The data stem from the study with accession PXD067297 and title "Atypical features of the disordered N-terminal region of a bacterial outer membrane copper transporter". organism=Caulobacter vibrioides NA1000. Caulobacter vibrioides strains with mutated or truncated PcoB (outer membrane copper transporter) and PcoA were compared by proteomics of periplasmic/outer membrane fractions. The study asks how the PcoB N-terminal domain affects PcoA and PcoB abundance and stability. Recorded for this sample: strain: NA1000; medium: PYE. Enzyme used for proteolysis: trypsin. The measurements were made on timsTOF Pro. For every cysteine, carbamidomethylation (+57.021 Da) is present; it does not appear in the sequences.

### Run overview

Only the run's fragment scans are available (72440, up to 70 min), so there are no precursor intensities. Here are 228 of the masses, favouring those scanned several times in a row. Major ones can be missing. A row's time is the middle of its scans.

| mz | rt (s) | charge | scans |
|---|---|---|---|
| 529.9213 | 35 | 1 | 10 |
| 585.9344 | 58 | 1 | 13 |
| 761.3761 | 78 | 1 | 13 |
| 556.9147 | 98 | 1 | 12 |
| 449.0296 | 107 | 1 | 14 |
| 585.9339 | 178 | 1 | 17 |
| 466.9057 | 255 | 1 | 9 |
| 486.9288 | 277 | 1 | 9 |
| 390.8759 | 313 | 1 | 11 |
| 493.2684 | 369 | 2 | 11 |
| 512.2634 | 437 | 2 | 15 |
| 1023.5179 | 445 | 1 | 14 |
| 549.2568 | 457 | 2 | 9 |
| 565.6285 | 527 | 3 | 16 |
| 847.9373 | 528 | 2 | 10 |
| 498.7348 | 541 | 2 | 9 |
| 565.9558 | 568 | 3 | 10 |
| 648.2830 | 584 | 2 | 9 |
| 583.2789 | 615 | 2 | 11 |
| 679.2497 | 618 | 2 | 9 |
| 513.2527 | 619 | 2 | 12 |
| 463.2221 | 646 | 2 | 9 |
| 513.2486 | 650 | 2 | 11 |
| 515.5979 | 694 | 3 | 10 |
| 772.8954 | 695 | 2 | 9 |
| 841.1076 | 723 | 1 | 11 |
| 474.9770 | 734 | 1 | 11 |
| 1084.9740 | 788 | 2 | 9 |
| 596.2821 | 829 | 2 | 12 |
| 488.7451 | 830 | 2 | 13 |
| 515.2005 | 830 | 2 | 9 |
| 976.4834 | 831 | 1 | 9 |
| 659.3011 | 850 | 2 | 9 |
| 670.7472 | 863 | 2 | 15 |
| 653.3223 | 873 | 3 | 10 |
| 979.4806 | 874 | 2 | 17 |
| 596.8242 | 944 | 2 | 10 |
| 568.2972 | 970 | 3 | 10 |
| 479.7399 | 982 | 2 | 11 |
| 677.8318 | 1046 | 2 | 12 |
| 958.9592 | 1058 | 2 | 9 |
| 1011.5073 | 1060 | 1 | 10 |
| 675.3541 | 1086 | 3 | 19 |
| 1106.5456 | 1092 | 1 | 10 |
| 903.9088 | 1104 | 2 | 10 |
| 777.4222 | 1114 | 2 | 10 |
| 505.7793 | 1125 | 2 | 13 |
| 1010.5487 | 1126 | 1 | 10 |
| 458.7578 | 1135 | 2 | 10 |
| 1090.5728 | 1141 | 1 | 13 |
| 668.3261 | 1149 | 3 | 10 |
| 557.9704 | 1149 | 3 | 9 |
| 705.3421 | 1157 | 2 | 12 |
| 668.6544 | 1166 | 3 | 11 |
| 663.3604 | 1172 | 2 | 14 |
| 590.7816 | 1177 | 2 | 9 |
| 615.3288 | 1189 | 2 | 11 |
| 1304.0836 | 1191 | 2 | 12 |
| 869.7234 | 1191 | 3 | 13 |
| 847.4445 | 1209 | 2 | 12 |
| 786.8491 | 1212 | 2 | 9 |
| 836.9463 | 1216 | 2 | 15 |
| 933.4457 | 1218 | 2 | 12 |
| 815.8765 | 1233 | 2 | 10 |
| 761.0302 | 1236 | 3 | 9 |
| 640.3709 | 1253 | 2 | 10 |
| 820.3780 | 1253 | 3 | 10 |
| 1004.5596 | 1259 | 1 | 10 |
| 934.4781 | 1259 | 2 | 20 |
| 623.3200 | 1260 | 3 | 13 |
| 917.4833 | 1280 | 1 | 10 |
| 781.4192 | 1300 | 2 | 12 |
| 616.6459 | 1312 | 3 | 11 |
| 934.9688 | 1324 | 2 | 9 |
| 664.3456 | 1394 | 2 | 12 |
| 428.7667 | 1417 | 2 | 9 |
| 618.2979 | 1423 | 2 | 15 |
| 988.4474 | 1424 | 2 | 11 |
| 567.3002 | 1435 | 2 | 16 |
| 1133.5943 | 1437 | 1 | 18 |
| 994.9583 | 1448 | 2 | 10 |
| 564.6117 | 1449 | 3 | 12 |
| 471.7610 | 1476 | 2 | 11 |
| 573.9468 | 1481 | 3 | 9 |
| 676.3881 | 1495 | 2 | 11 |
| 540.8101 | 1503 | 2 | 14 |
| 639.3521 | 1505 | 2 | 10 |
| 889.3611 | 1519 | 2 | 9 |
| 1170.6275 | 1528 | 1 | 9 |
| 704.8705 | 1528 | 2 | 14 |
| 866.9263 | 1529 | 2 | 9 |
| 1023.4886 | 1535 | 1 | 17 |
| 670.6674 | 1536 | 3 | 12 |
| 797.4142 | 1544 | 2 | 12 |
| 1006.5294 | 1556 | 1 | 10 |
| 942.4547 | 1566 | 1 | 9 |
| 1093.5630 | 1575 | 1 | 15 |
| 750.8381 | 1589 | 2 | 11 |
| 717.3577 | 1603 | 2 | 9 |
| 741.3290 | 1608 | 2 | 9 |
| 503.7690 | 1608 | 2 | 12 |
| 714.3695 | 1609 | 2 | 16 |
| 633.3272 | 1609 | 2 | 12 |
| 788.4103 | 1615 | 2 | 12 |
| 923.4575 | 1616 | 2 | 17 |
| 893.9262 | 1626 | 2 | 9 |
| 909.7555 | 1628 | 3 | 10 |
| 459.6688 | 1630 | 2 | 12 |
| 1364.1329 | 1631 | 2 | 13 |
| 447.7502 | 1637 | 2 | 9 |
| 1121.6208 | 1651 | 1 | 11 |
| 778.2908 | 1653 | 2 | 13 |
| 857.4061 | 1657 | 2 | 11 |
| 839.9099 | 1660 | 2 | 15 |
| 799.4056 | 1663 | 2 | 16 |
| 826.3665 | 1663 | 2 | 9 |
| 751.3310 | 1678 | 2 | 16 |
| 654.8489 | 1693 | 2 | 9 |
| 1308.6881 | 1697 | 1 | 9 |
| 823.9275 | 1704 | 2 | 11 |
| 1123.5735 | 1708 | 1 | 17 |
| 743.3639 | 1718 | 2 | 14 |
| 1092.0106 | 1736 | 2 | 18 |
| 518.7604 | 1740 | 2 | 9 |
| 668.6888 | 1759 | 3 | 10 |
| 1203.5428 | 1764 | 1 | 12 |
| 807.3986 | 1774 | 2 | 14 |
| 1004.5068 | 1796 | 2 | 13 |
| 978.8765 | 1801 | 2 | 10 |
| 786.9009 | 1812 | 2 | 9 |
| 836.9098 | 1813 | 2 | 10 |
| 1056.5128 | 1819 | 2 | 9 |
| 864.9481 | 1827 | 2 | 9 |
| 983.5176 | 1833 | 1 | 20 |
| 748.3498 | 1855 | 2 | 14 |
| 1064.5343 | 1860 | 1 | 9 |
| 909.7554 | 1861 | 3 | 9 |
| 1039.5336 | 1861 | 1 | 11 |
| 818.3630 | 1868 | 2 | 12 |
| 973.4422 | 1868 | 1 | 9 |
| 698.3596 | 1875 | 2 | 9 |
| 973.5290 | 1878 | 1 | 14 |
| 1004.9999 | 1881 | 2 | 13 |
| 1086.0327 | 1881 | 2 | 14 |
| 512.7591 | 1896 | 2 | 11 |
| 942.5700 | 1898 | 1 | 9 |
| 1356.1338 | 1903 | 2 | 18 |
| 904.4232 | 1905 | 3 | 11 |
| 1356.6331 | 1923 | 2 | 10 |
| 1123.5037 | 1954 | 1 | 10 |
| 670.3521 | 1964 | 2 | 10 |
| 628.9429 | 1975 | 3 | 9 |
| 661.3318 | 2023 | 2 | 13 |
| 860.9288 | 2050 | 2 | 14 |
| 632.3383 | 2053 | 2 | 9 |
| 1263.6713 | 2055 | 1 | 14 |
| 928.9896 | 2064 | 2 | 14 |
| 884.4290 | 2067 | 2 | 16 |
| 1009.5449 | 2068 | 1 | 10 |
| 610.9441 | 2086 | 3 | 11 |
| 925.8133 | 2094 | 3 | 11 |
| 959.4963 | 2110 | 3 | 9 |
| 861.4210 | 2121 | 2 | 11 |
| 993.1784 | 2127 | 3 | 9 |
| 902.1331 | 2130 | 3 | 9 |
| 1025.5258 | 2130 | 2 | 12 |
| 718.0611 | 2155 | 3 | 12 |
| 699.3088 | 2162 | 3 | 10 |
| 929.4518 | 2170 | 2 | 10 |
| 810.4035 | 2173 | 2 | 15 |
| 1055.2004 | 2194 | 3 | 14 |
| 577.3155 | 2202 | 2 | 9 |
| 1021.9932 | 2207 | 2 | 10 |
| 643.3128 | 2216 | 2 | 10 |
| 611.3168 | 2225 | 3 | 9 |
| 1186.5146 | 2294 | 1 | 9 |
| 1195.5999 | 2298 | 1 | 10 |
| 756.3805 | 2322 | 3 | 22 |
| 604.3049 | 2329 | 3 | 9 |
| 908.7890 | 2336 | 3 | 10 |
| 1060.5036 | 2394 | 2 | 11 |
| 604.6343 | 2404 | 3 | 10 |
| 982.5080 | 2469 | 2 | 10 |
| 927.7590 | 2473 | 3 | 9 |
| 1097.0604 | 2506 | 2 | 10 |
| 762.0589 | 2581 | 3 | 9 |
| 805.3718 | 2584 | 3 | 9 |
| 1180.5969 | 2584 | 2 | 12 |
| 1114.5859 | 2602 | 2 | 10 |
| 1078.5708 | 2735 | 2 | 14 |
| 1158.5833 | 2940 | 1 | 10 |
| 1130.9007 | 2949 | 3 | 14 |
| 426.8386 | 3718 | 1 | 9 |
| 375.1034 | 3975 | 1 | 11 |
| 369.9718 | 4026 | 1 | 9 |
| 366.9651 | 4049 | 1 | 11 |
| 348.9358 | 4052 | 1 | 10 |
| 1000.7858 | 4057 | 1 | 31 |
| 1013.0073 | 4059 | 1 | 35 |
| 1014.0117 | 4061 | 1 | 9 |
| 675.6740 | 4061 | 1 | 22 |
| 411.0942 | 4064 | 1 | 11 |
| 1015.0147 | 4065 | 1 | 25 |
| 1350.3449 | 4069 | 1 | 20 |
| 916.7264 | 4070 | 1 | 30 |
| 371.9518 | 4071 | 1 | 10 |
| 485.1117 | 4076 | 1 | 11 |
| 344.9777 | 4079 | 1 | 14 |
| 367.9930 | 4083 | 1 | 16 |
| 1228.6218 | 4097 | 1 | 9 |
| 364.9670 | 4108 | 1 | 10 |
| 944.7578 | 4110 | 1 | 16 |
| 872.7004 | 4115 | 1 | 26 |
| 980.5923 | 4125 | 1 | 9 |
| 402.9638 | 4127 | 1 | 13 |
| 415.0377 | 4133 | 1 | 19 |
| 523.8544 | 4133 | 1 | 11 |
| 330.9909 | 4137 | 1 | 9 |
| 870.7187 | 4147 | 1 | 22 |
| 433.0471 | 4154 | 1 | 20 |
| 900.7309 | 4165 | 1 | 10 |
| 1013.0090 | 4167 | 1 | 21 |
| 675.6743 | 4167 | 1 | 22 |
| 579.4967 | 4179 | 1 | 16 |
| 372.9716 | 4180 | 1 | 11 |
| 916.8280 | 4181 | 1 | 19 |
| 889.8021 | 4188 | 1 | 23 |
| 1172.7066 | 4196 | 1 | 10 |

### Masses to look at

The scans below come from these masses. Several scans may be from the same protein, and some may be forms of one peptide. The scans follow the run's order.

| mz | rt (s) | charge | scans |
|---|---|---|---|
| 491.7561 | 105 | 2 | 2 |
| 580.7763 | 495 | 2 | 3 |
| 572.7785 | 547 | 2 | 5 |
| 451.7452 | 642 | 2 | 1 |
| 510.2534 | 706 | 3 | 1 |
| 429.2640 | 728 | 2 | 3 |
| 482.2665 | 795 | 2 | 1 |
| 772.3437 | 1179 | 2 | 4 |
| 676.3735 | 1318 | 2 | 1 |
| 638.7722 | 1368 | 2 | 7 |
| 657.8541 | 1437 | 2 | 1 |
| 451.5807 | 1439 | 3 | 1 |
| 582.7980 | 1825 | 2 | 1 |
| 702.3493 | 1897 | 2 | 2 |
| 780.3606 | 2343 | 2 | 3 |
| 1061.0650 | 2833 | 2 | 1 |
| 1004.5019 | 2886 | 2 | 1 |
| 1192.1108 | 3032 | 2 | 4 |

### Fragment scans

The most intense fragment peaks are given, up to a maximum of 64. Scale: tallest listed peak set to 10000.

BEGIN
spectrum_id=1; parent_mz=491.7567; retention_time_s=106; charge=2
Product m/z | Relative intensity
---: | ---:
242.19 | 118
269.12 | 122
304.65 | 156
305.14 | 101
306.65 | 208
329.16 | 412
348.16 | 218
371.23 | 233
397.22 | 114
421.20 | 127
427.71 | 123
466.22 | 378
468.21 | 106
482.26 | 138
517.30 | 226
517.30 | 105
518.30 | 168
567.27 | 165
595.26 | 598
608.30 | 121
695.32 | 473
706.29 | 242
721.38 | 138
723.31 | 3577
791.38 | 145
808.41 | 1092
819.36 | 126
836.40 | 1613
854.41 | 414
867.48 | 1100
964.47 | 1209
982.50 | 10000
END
Leading candidate: DGRHEQLK (confidence 99%)
Source protein: Imidazolonepropionase related amidohydrolase (CCNA_02051, A0A0H3C8U8)
Assigned peaks: p (982.50), b(6) (723.31), b(7) (836.40), y(7) (867.48), a(7) (808.41), b(5) (595.26), a(6) (695.32), b(3) (329.16), b(4) (466.22), b(6)-NH3 (706.29), y(3)-NH3 (371.23), y(4) (517.30), b(7)-NH3 (819.36), y(2)-H2O (242.19), y(6)-NH3²⁺ (397.22)

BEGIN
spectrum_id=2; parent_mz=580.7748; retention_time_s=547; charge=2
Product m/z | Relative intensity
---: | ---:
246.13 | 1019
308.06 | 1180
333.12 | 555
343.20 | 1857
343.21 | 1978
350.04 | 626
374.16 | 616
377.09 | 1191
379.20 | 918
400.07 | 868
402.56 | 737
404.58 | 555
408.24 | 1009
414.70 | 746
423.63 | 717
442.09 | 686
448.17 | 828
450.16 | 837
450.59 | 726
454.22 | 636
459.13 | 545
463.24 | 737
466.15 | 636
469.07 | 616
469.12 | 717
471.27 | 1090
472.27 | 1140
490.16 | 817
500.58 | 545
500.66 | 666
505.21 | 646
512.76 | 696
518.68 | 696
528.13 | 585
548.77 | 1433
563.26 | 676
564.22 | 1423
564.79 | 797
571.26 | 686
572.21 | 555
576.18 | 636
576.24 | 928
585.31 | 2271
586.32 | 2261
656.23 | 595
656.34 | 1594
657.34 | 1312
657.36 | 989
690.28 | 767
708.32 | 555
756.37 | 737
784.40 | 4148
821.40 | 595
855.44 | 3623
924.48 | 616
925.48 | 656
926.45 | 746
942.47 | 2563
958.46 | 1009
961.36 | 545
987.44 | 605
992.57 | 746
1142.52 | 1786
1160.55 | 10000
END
Leading candidate: M(+15.99)ASAQANQPAR (confidence 99%)
Source protein: Uncharacterized protein (CCNA_02295, A0A0H3C8Q2)
Assigned peaks: p (1160.55), y(7) (784.40), y(8) (855.44), y(9) (942.47), y(5) (585.31), y(3) (343.21), y(6) (656.34), y(4) (471.27), b(6) (576.24), b(7) (690.28), y(9)-H2O M+1 (925.48), b(5) (505.21), y(9)-H2O (924.48)

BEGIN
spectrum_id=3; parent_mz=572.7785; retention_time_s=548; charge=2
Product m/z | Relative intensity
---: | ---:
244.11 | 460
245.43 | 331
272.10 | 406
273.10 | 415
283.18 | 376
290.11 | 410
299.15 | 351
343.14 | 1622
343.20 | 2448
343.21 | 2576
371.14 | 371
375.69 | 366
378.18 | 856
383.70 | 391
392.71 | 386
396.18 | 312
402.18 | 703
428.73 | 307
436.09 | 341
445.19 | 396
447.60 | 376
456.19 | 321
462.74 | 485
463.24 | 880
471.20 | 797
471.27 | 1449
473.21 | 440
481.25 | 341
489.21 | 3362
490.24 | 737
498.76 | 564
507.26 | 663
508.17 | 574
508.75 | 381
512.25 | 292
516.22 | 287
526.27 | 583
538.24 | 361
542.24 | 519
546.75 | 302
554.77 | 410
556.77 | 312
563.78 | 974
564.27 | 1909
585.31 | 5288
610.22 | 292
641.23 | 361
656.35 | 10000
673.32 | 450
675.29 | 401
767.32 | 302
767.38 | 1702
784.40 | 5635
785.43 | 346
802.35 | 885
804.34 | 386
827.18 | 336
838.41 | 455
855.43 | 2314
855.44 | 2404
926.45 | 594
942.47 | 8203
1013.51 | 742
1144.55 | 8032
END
Against scan 2, this peptide measures about 15.99 Da lighter. The peaks in common include scan 2's y(4), y(5), y(6), y(7), y(8) and y(9). Shifted by that mass: that scan's b(5) to 489.21.
Leading candidate: MASAQANQPAR (confidence 99%)
Source protein: Uncharacterized protein (CCNA_02295, A0A0H3C8Q2)
Assigned peaks: y(6) (656.35), y(9) (942.47), p (1144.55), y(7) (784.40), y(5) (585.31), b(5) (489.21), y(8) (855.44), y(7)-NH3 (767.38), b(4)-H2O (343.14), y(4) (471.27), b(8) (802.35), b(5)-H2O (471.20), y(10) (1013.51), y(10)²⁺ (507.26), b(6)-H2O (542.24), y(9)-H2O²⁺ (462.74), y(8)-NH3 (838.41), b(3) (290.11), b(3)-H2O (272.10), y(7)²⁺ (392.71)

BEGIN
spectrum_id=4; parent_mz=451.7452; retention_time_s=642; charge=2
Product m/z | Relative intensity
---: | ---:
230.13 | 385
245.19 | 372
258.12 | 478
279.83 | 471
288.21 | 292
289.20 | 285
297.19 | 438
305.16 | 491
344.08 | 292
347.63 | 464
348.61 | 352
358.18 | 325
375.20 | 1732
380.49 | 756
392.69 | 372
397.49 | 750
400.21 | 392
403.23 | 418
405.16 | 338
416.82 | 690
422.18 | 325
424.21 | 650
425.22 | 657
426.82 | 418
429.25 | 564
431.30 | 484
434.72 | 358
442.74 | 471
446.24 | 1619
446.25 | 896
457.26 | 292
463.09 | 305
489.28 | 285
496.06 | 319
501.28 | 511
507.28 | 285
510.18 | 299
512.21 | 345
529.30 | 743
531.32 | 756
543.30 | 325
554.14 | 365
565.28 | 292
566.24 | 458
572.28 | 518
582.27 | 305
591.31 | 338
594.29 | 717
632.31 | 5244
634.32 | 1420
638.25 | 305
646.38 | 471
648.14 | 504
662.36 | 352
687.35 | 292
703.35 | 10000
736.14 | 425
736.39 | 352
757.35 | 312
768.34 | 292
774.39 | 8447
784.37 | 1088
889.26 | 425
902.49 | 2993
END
Leading candidate: KAAWAAER (confidence 99%)
Source protein: Uncharacterized protein (CCNA_02295, A0A0H3C8Q2)
Assigned peaks: y(6) (703.35), y(7) (774.39), y(5) (632.31), p (902.49), y(3) (375.20), y(4) (446.24), int(AW) (258.12), p-H2O²⁺ (442.74), int(AW-CO) (230.13), y(3)-NH3 (358.18), y(7)-NH3 (757.35), b(4) (457.26)

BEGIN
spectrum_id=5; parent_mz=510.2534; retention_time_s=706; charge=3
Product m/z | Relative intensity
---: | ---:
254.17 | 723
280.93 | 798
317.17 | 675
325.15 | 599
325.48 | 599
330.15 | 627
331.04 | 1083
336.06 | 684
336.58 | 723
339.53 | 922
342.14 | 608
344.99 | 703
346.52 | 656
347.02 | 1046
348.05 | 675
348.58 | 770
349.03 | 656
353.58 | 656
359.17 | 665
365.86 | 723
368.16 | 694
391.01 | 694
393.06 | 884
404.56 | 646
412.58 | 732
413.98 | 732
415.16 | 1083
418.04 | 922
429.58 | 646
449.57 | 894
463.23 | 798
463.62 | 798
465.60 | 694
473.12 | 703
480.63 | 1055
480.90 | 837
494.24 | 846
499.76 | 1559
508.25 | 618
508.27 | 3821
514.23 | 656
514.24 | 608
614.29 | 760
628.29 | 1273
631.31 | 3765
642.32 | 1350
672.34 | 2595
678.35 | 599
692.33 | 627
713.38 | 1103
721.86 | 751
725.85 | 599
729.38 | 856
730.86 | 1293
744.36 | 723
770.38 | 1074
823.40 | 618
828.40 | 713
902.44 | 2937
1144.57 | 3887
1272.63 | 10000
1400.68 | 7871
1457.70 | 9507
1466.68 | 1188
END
Leading candidate: AGGAQEIRDPASSNR (confidence 99%)
Source protein: Uncharacterized protein (CCNA_02295, A0A0H3C8Q2)
Assigned peaks: y(11) (1272.63), y(14) (1457.70), y(13) (1400.68), y(10) (1144.57), y(9)²⁺ (508.27), y(6) (631.31), y(8) (902.44), y(12)²⁺ (672.34), y(9)-NH3²⁺ (499.76), y(4) (463.23), y(6)-NH3 (614.29), b(5)-NH3 (368.16), y(3)-NH3 (359.17), b(6) (514.23), y(13)-NH3²⁺ (692.33)

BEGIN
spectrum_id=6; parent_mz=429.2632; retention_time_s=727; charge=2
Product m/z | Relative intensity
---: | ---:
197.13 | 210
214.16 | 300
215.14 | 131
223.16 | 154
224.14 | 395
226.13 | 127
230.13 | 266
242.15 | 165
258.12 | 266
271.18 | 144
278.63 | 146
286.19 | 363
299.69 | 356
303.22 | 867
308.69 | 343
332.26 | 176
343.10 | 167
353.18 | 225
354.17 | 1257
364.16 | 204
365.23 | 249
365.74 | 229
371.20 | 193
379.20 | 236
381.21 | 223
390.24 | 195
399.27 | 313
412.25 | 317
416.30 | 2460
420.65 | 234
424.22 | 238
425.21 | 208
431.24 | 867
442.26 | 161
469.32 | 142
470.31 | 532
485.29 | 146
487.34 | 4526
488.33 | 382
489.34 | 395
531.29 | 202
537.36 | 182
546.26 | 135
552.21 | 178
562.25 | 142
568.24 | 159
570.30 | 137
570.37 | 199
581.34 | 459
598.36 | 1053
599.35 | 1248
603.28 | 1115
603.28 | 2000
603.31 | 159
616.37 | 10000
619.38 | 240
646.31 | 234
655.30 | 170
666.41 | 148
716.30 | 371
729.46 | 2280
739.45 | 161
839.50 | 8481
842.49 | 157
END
Leading candidate: QLEALKR (confidence 95%)
Source protein: Uncharacterized protein (B7Z12_10255, A0A258D736)
Assigned peaks: y(5) (616.37), y(4) (487.34), y(3) (416.30), y(6) (729.46), b(3)-NH3 (354.17), y(5)-NH3 (599.35), y(5)-H2O (598.36), y(2) (303.22), y(4)-NH3 (470.31), b(2)-H2O (224.14), y(2)-NH3 (286.19), y(5)-H2O²⁺ (299.69), y(5)²⁺ (308.69), y(3)-NH3 (399.27), a(2) (214.16), y(6)²⁺ (365.23), b(4)-H2O (424.22), b(3)-H2O (353.18), b(4)-NH3 (425.21), b(3) (371.20), b(2) (242.15), y(4)-H2O (469.32)

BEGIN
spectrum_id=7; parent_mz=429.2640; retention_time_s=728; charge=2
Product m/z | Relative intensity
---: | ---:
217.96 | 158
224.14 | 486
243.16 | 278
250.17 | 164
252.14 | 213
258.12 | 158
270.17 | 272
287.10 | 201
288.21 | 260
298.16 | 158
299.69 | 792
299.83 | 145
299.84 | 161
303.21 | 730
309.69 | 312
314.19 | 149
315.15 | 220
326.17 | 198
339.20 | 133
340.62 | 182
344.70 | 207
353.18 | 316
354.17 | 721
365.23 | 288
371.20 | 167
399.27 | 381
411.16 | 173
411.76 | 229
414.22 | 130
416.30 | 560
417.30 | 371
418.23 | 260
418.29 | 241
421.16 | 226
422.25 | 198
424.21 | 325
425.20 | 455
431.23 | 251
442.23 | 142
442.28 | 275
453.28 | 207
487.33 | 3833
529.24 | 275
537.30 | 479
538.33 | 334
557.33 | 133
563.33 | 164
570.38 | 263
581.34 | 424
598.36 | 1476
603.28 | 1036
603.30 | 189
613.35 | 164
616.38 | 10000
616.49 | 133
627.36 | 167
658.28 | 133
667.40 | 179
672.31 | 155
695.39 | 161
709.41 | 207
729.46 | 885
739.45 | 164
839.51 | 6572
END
The same precursor as scan 6 and at about the same time. Shared peaks include scan 6's b(3), y(2), y(3), y(4), y(5), y(6) and y(6)²⁺.
Leading candidate: QLEALKR (confidence 99%)
Source protein: Uncharacterized protein (B7Z12_10255, A0A258D736)
Assigned peaks: y(5) (616.38), y(4) (487.33), y(5)-H2O (598.36), y(6) (729.46), y(5)-H2O²⁺ (299.69), y(2) (303.21), b(3)-NH3 (354.17), y(3) (416.30), b(2)-H2O (224.14), b(5)-H2O (537.30), b(4)-NH3 (425.20), y(3)-NH3 (399.27), b(4)-H2O (424.21), b(3)-H2O (353.18), y(6)²⁺ (365.23), b(3) (371.20), b(4) (442.23)

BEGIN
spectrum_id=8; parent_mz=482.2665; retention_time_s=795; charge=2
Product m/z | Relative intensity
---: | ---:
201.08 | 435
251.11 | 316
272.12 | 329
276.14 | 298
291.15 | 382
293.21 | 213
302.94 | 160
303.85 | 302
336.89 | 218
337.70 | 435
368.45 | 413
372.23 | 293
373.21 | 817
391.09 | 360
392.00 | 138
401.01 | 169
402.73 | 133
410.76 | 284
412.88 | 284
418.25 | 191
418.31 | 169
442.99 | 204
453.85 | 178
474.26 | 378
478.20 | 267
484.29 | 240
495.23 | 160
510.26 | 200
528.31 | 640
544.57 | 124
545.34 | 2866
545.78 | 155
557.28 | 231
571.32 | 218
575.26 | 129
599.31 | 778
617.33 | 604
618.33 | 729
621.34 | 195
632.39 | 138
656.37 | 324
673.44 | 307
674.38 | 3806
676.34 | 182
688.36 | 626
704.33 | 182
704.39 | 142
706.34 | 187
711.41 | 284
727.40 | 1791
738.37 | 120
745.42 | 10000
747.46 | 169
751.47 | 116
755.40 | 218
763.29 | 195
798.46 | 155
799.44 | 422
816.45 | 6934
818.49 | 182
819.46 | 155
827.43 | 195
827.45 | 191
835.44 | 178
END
Leading candidate: FAAEERIK (confidence 99%)
Source protein: Imidazolonepropionase related amidohydrolase (CCNA_02051, A0A0H3C8U8)
Assigned peaks: y(6) (745.42), y(7) (816.45), y(5) (674.38), y(4) (545.34), y(6)-H2O (727.40), y(6)²⁺ (373.21), y(4)-NH3 (528.31), y(5)²⁺ (337.70), y(7)-NH3 (799.44), int(AAE) (272.12), y(5)-H2O (656.37), b(6) (704.33), y(7)-H2O (798.46)

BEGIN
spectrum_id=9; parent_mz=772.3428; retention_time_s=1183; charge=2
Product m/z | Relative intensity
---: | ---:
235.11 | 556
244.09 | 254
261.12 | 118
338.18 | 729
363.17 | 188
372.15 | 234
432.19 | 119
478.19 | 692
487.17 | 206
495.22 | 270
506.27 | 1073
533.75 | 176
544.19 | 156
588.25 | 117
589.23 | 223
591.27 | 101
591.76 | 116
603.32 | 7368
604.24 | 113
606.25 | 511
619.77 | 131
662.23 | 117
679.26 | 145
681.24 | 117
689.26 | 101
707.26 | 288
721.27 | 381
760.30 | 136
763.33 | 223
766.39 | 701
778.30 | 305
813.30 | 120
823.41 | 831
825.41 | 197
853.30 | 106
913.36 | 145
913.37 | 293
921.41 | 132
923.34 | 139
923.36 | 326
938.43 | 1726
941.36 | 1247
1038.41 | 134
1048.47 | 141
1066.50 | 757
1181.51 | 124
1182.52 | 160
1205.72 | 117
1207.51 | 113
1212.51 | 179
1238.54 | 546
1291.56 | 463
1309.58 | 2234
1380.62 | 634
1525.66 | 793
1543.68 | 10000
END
Leading candidate: YAAGDQN(+0.98)GYPPAYR (confidence 99%)
Source protein: Imidazolonepropionase related amidohydrolase (CCNA_02051, A0A0H3C8U8)
Assigned peaks: p (1543.68), y(5) (603.32), y(12) (1309.58), y(8) (938.43), b(9) (941.36), y(4) (506.27), y(7) (823.41), y(9) (1066.50), y(2) (338.18), y(6) (766.39), b(5) (478.19), y(13) (1380.62), b(2) (235.11), y(11) (1238.54), b(6) (606.25), y(12)-H2O (1291.56), b(7) (721.27), b(9)-H2O (923.36), b(8) (778.30), a(9) (913.37), int(DQ) (244.09), b(6)-NH3 (589.23), b(4) (363.17), y(9)²⁺ (533.75), y(10) M+1 (1182.52), b(8)-H2O (760.30), b(10) (1038.41), y(8)-NH3 (921.41), y(11)²⁺ (619.77), y(10) (1181.51), b(6)-H2O (588.25), y(10)²⁺ M+1 (591.76), y(10)²⁺ (591.27)

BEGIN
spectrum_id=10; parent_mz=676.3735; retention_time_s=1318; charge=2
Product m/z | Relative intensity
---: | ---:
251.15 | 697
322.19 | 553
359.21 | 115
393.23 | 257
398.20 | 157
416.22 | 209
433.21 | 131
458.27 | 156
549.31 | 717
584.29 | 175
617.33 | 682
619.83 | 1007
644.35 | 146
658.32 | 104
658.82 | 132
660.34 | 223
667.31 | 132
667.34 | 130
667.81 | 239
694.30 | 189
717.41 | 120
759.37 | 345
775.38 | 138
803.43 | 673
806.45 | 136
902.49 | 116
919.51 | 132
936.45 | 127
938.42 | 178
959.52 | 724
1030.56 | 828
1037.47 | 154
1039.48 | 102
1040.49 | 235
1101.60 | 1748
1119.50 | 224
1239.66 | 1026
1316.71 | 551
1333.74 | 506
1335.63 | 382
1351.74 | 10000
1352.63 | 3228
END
Leading candidate: LHAAGVSVAINGSR (confidence 99%)
Source protein: Imidazolonepropionase related amidohydrolase (CCNA_02051, A0A0H3C8U8)
Assigned peaks: p (1351.74), y(12) (1101.60), y(13)²⁺ (619.83), y(11) (1030.56), y(10) (959.52), b(6) (549.31), b(2) (251.15), y(6) (617.33), y(8) (803.43), b(3) (322.19), b(4) (393.23), b(9) (806.45), y(4) (433.21), b(8)-H2O (717.41), y(9) (902.49), b(8)-H2O²⁺ (359.21)

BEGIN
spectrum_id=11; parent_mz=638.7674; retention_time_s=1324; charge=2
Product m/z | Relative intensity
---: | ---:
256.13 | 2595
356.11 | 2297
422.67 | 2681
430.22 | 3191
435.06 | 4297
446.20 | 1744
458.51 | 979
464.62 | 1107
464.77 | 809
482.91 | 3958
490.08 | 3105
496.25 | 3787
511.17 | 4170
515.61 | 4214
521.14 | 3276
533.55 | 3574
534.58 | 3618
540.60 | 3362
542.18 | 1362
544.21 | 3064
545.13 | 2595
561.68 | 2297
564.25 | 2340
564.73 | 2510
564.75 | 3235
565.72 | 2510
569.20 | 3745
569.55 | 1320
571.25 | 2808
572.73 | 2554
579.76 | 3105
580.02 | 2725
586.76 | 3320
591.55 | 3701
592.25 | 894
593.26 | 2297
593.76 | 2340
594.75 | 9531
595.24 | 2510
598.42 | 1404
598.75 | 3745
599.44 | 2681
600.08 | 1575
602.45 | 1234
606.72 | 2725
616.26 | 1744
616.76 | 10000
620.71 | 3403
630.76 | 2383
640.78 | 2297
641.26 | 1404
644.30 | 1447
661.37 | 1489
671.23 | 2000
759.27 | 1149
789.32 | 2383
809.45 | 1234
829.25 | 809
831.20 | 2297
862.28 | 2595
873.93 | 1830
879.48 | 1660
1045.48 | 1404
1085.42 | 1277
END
Leading candidate: no confident match

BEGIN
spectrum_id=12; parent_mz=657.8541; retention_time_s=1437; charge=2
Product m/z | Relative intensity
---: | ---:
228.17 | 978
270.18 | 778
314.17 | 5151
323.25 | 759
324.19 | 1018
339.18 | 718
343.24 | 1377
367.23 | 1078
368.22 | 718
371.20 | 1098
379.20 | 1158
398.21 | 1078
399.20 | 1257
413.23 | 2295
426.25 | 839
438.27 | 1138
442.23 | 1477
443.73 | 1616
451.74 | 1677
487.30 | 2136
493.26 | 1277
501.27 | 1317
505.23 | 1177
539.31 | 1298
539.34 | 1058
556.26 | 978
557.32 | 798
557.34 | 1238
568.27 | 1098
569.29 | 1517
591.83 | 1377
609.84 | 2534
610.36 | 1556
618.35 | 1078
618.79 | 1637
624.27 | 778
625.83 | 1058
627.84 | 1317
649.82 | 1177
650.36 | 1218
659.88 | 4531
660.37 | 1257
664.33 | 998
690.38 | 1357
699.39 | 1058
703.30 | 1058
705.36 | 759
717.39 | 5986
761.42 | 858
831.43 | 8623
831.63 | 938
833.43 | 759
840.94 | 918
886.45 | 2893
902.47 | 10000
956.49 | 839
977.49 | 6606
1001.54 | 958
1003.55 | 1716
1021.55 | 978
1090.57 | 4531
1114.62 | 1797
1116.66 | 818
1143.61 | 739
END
Leading candidate: AELVANTEAAVAR (confidence 99%)
Source protein: 2-hydroxychromene-2-carboxylate isomerase (CCNA_00680, A0A0H3C7J7)
Assigned peaks: y(9) (902.47), y(8) (831.43), y(7) (717.39), b(3) (314.17), b(4) (413.23), y(5) (487.30), y(11) (1114.62), y(9)²⁺ (451.74), y(10)²⁺ (501.27), y(7)-H2O (699.39), y(10) (1001.54)

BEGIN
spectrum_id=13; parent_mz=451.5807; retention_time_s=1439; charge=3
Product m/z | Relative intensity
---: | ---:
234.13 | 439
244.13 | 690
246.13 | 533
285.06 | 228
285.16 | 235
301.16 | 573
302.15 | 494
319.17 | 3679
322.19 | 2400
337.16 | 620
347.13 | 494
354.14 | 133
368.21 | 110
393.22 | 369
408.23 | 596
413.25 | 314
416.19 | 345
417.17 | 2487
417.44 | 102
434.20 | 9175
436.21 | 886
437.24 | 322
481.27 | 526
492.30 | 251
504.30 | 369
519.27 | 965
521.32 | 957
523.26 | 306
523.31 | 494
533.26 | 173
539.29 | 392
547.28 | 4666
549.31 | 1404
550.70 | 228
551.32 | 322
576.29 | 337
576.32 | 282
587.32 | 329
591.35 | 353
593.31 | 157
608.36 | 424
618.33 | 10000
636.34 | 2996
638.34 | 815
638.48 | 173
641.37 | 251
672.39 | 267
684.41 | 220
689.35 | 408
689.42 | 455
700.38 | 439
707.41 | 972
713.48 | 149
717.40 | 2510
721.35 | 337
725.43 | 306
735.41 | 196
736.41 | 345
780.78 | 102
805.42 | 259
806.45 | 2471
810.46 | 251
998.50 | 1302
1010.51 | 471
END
Against scan 10, the neutral mass is about 0.99 Da heavier. Shared peaks include scan 10's b(3), b(4), b(6) and b(9). Shifted by that mass: that scan's y(4) to 434.20, y(6) to 618.33.
Leading candidate: LHAAGVSVAIN(+0.98)GSR (confidence 99%)
Source protein: Imidazolonepropionase related amidohydrolase (CCNA_02051, A0A0H3C8U8)
Assigned peaks: y(6) (618.33), y(4) (434.20), y(5) (547.28), y(3) (319.17), b(7) (636.34), y(7) (717.40), y(4)-NH3 (417.17), b(9) (806.45), b(3) (322.19), b(6) (549.31), a(6) (521.32), y(3)-H2O (301.16), y(3)-NH3 (302.15), y(7)-NH3 (700.38), b(4) (393.22), y(4)-H2O (416.19), b(8) (735.41), b(8)²⁺ (368.21)

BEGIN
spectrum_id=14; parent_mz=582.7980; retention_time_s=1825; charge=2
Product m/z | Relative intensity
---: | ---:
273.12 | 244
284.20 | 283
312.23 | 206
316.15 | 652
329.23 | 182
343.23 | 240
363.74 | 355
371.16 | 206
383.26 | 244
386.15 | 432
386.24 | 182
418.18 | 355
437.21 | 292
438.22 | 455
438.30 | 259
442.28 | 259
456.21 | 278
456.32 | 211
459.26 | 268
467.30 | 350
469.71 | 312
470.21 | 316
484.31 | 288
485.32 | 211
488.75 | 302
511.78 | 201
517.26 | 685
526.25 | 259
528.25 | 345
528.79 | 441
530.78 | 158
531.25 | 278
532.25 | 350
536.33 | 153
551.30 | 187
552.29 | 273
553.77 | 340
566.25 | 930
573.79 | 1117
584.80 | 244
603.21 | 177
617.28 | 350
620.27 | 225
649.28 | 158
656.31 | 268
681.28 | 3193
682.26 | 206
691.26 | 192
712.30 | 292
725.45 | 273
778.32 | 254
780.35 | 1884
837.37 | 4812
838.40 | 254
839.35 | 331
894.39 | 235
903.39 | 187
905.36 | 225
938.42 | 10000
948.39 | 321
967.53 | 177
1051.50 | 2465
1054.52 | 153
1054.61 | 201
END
Leading candidate: ILTGVDEFDR (confidence 99%)
Source protein: DNA repair protein RadA (radA, A0A0H3C7A4)
Assigned peaks: y(8) (938.42), y(7) (837.37), y(5) (681.28), y(9) (1051.50), y(6) (780.35), p-H2O²⁺ (573.79), y(4) (566.25), y(9)-H2O²⁺ (517.26), y(8)²⁺ M+1 (470.21), y(8)²⁺ (469.71), y(3) (437.21), b(5) (484.31), y(9)²⁺ (526.25), y(2)-NH3 (273.12), a(5) (456.32)

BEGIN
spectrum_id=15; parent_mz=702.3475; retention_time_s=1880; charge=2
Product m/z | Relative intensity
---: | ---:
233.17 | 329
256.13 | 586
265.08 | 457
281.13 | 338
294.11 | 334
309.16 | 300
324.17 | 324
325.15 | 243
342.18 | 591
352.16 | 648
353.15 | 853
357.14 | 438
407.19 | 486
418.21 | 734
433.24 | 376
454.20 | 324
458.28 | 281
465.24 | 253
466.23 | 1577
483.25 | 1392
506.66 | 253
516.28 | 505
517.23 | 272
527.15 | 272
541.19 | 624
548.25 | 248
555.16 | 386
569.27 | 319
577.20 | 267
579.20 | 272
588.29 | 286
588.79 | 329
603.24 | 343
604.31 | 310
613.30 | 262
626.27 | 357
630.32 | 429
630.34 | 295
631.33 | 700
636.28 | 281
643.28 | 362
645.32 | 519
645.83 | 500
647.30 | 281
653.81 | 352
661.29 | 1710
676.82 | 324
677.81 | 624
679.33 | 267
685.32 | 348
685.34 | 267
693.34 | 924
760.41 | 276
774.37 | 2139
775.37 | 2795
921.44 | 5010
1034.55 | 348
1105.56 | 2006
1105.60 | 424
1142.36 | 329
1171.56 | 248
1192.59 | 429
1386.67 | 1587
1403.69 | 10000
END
Leading candidate: NPSALFLNEGGER (confidence 99%)
Source protein: DNA repair protein RadA (radA, A0A0H3C7A4)
Assigned peaks: p (1403.69), y(8) (921.44), y(7) (774.37), y(10) (1105.56), y(6) (661.29), b(5)-NH3 (466.23), b(5) (483.25), p-H2O²⁺ (693.34), y(4) (418.21), b(4)-H2O (352.16), int(PSA) (256.13), y(12)²⁺ (645.32), int(PSALF) (516.28), b(6) (630.32), y(11) (1192.59), y(6)-H2O (643.28), b(3)-H2O (281.13), b(6)-NH3 (613.30), b(5)-H2O (465.24)

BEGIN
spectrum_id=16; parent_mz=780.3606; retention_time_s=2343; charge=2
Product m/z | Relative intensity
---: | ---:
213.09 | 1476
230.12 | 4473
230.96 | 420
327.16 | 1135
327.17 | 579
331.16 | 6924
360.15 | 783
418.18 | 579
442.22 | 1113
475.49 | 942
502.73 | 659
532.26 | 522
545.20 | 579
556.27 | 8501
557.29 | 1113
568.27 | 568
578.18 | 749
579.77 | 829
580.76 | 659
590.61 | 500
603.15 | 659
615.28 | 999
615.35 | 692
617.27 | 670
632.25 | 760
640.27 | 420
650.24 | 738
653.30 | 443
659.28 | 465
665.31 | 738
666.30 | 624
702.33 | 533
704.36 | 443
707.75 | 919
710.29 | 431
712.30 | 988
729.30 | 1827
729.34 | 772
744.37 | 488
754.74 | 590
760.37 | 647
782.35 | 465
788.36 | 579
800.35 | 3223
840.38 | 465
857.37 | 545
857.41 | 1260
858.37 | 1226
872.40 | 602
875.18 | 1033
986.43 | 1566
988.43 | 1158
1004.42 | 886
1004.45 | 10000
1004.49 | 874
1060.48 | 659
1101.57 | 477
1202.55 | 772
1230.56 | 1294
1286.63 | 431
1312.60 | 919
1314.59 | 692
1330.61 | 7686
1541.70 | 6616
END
Leading candidate: DPFGGPSAAGFPGATPN (confidence 90%)
Source protein: Uncharacterized protein (CCNA_02295, A0A0H3C8Q2)
Assigned peaks: b(11) (1004.45), y(6) (556.27), b(15) (1330.61), y(3) (331.16), y(2) (230.12), b(9) (800.35), b(11)-H2O (986.43), b(2) (213.09), b(15)-H2O (1312.60), b(3) (360.15), y(8) (760.37), b(10) (857.37), b(9)-H2O (782.35), b(7)-H2O (640.27)

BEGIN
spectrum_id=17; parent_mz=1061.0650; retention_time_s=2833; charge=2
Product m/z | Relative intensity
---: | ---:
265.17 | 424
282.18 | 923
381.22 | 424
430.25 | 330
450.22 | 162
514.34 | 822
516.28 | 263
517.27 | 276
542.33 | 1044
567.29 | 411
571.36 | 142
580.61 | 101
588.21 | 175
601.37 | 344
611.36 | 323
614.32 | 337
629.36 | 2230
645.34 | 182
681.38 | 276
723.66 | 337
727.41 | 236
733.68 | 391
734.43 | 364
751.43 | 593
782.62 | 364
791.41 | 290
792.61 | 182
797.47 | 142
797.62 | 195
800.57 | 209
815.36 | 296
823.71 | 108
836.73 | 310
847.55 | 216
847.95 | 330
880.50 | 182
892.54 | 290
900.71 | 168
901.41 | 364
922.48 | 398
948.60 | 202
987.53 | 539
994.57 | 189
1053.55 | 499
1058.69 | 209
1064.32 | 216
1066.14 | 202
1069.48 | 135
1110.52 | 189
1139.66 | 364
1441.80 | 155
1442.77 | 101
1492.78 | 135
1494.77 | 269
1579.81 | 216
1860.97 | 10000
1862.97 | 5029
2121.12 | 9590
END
Leading candidate: FLPALSPATLQSESLGQSFK (confidence 90%)
Source protein: Large ribosomal subunit protein bL28 (rpmB, B8H0R5)
Assigned peaks: y(18) (1860.97), b(6) (629.36), b(5) (542.33), int(LPA) (282.18), a(5) (514.34), y(19)²⁺ (987.53), y(3) (381.22), y(18)-NH3²⁺ (922.48), b(11) (1139.66), b(6)-H2O (611.36), y(15) (1579.81), b(9)-H2O (880.50), b(8) (797.47), y(14) (1492.78), b(14) (1442.77)

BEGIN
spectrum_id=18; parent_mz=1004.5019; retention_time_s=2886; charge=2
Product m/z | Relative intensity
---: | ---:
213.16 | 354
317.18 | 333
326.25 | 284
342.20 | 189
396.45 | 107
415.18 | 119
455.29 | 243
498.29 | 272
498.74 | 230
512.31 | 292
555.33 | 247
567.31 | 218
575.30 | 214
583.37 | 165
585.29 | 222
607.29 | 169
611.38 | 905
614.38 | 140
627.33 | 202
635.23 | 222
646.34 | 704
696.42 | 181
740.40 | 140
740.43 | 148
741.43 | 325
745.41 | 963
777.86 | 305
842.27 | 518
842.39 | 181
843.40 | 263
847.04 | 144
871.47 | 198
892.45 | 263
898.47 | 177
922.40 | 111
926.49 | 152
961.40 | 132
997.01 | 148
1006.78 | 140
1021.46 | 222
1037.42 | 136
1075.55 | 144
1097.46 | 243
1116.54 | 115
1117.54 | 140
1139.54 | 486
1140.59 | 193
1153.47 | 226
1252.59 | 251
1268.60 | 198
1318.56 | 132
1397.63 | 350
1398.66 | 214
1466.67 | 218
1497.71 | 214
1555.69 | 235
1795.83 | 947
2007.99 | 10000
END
Leading candidate: IVLEGVEEGW(+3.99)M(+15.99)VADEIAK (confidence 90%)
Source protein: Imidazolonepropionase related amidohydrolase (CCNA_02051, A0A0H3C8U8)
Assigned peaks: p (2007.99), y(7) (745.41), y(16) (1795.83), b(6) (611.38), y(6) (646.34), y(10) (1139.54), y(12) (1397.63), b(5) (512.31), b(3) (326.25), y(8) (892.45), b(4) (455.29), y(5) (575.30), y(11) (1268.60), b(9) (926.49), b(7) (740.43), b(10) M+1 (1117.54), int(EGVE) (415.18), b(10) (1116.54)

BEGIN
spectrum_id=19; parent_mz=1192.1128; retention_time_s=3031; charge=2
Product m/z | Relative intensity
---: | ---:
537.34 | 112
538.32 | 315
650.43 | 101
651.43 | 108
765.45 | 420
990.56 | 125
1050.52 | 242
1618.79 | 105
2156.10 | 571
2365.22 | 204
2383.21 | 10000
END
Leading candidate: AGVPVILDPQDDLPGSFETLGSR (confidence 90%)
Source protein: Imidazolonepropionase related amidohydrolase (CCNA_02051, A0A0H3C8U8)
Assigned peaks: p (2383.21), y(20) (2156.10), b(8) (765.45), y(10) (1050.52), b(10) (990.56), b(6) (537.34), y(15) (1618.79), b(7) (650.43)

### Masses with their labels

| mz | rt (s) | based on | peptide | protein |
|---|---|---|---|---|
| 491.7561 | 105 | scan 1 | DGRHEQLK | Imidazolonepropionase related amidohydrolase (A0A0H3C8U8) |
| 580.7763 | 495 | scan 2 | M(+15.99)ASAQANQPAR | Uncharacterized protein (A0A0H3C8Q2) |
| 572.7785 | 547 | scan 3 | MASAQANQPAR | Uncharacterized protein (A0A0H3C8Q2) |
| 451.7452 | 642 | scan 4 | KAAWAAER | Uncharacterized protein (A0A0H3C8Q2) |
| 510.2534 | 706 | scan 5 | AGGAQEIRDPASSNR | Uncharacterized protein (A0A0H3C8Q2) |
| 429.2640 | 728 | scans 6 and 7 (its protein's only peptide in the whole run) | QLEALKR | Uncharacterized protein (A0A258D736) (rests on one peptide) |
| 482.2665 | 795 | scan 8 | FAAEERIK | Imidazolonepropionase related amidohydrolase (A0A0H3C8U8) |
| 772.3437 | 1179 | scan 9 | YAAGDQN(+0.98)GYPPAYR | Imidazolonepropionase related amidohydrolase (A0A0H3C8U8) |
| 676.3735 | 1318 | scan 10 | LHAAGVSVAINGSR | Imidazolonepropionase related amidohydrolase (A0A0H3C8U8) |
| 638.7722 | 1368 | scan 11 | unknown | - |
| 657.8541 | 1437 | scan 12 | AELVANTEAAVAR | 2-hydroxychromene-2-carboxylate isomerase (A0A0H3C7J7) |
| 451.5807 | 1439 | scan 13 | LHAAGVSVAIN(+0.98)GSR | Imidazolonepropionase related amidohydrolase (A0A0H3C8U8) |
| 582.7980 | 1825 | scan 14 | ILTGVDEFDR | radA |
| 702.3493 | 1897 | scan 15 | NPSALFLNEGGER | radA |
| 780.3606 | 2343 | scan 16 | DPFGGPSAAGFPGATPN | Uncharacterized protein (A0A0H3C8Q2) |
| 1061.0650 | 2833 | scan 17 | FLPALSPATLQSESLGQSFK | rpmB |
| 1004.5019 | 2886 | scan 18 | IVLEGVEEGW(+3.99)M(+15.99)VADEIAK | Imidazolonepropionase related amidohydrolase (A0A0H3C8U8) |
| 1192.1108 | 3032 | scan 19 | AGVPVILDPQDDLPGSFETLGSR | Imidazolonepropionase related amidohydrolase (A0A0H3C8U8) |

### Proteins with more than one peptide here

- Scans 1, 8, 9, 10, 13, 18 and 19: 6 peptides of Imidazolonepropionase related amidohydrolase (CCNA_02051, A0A0H3C8U8). These scans cover residues 278-326, 333-346, 427-434 and 437-450 of its 450 residues.
- Scans 2, 3, 4, 5 and 16: 4 peptides of Uncharacterized protein (CCNA_02295, A0A0H3C8Q2). These scans cover residues 44-51, 53-78 and 90-106 of its 106 residues.
- Scans 14 and 15: 2 peptides of DNA repair protein RadA (radA, A0A0H3C7A4). These scans cover residues 71-80 and 277-289 of its 460 residues.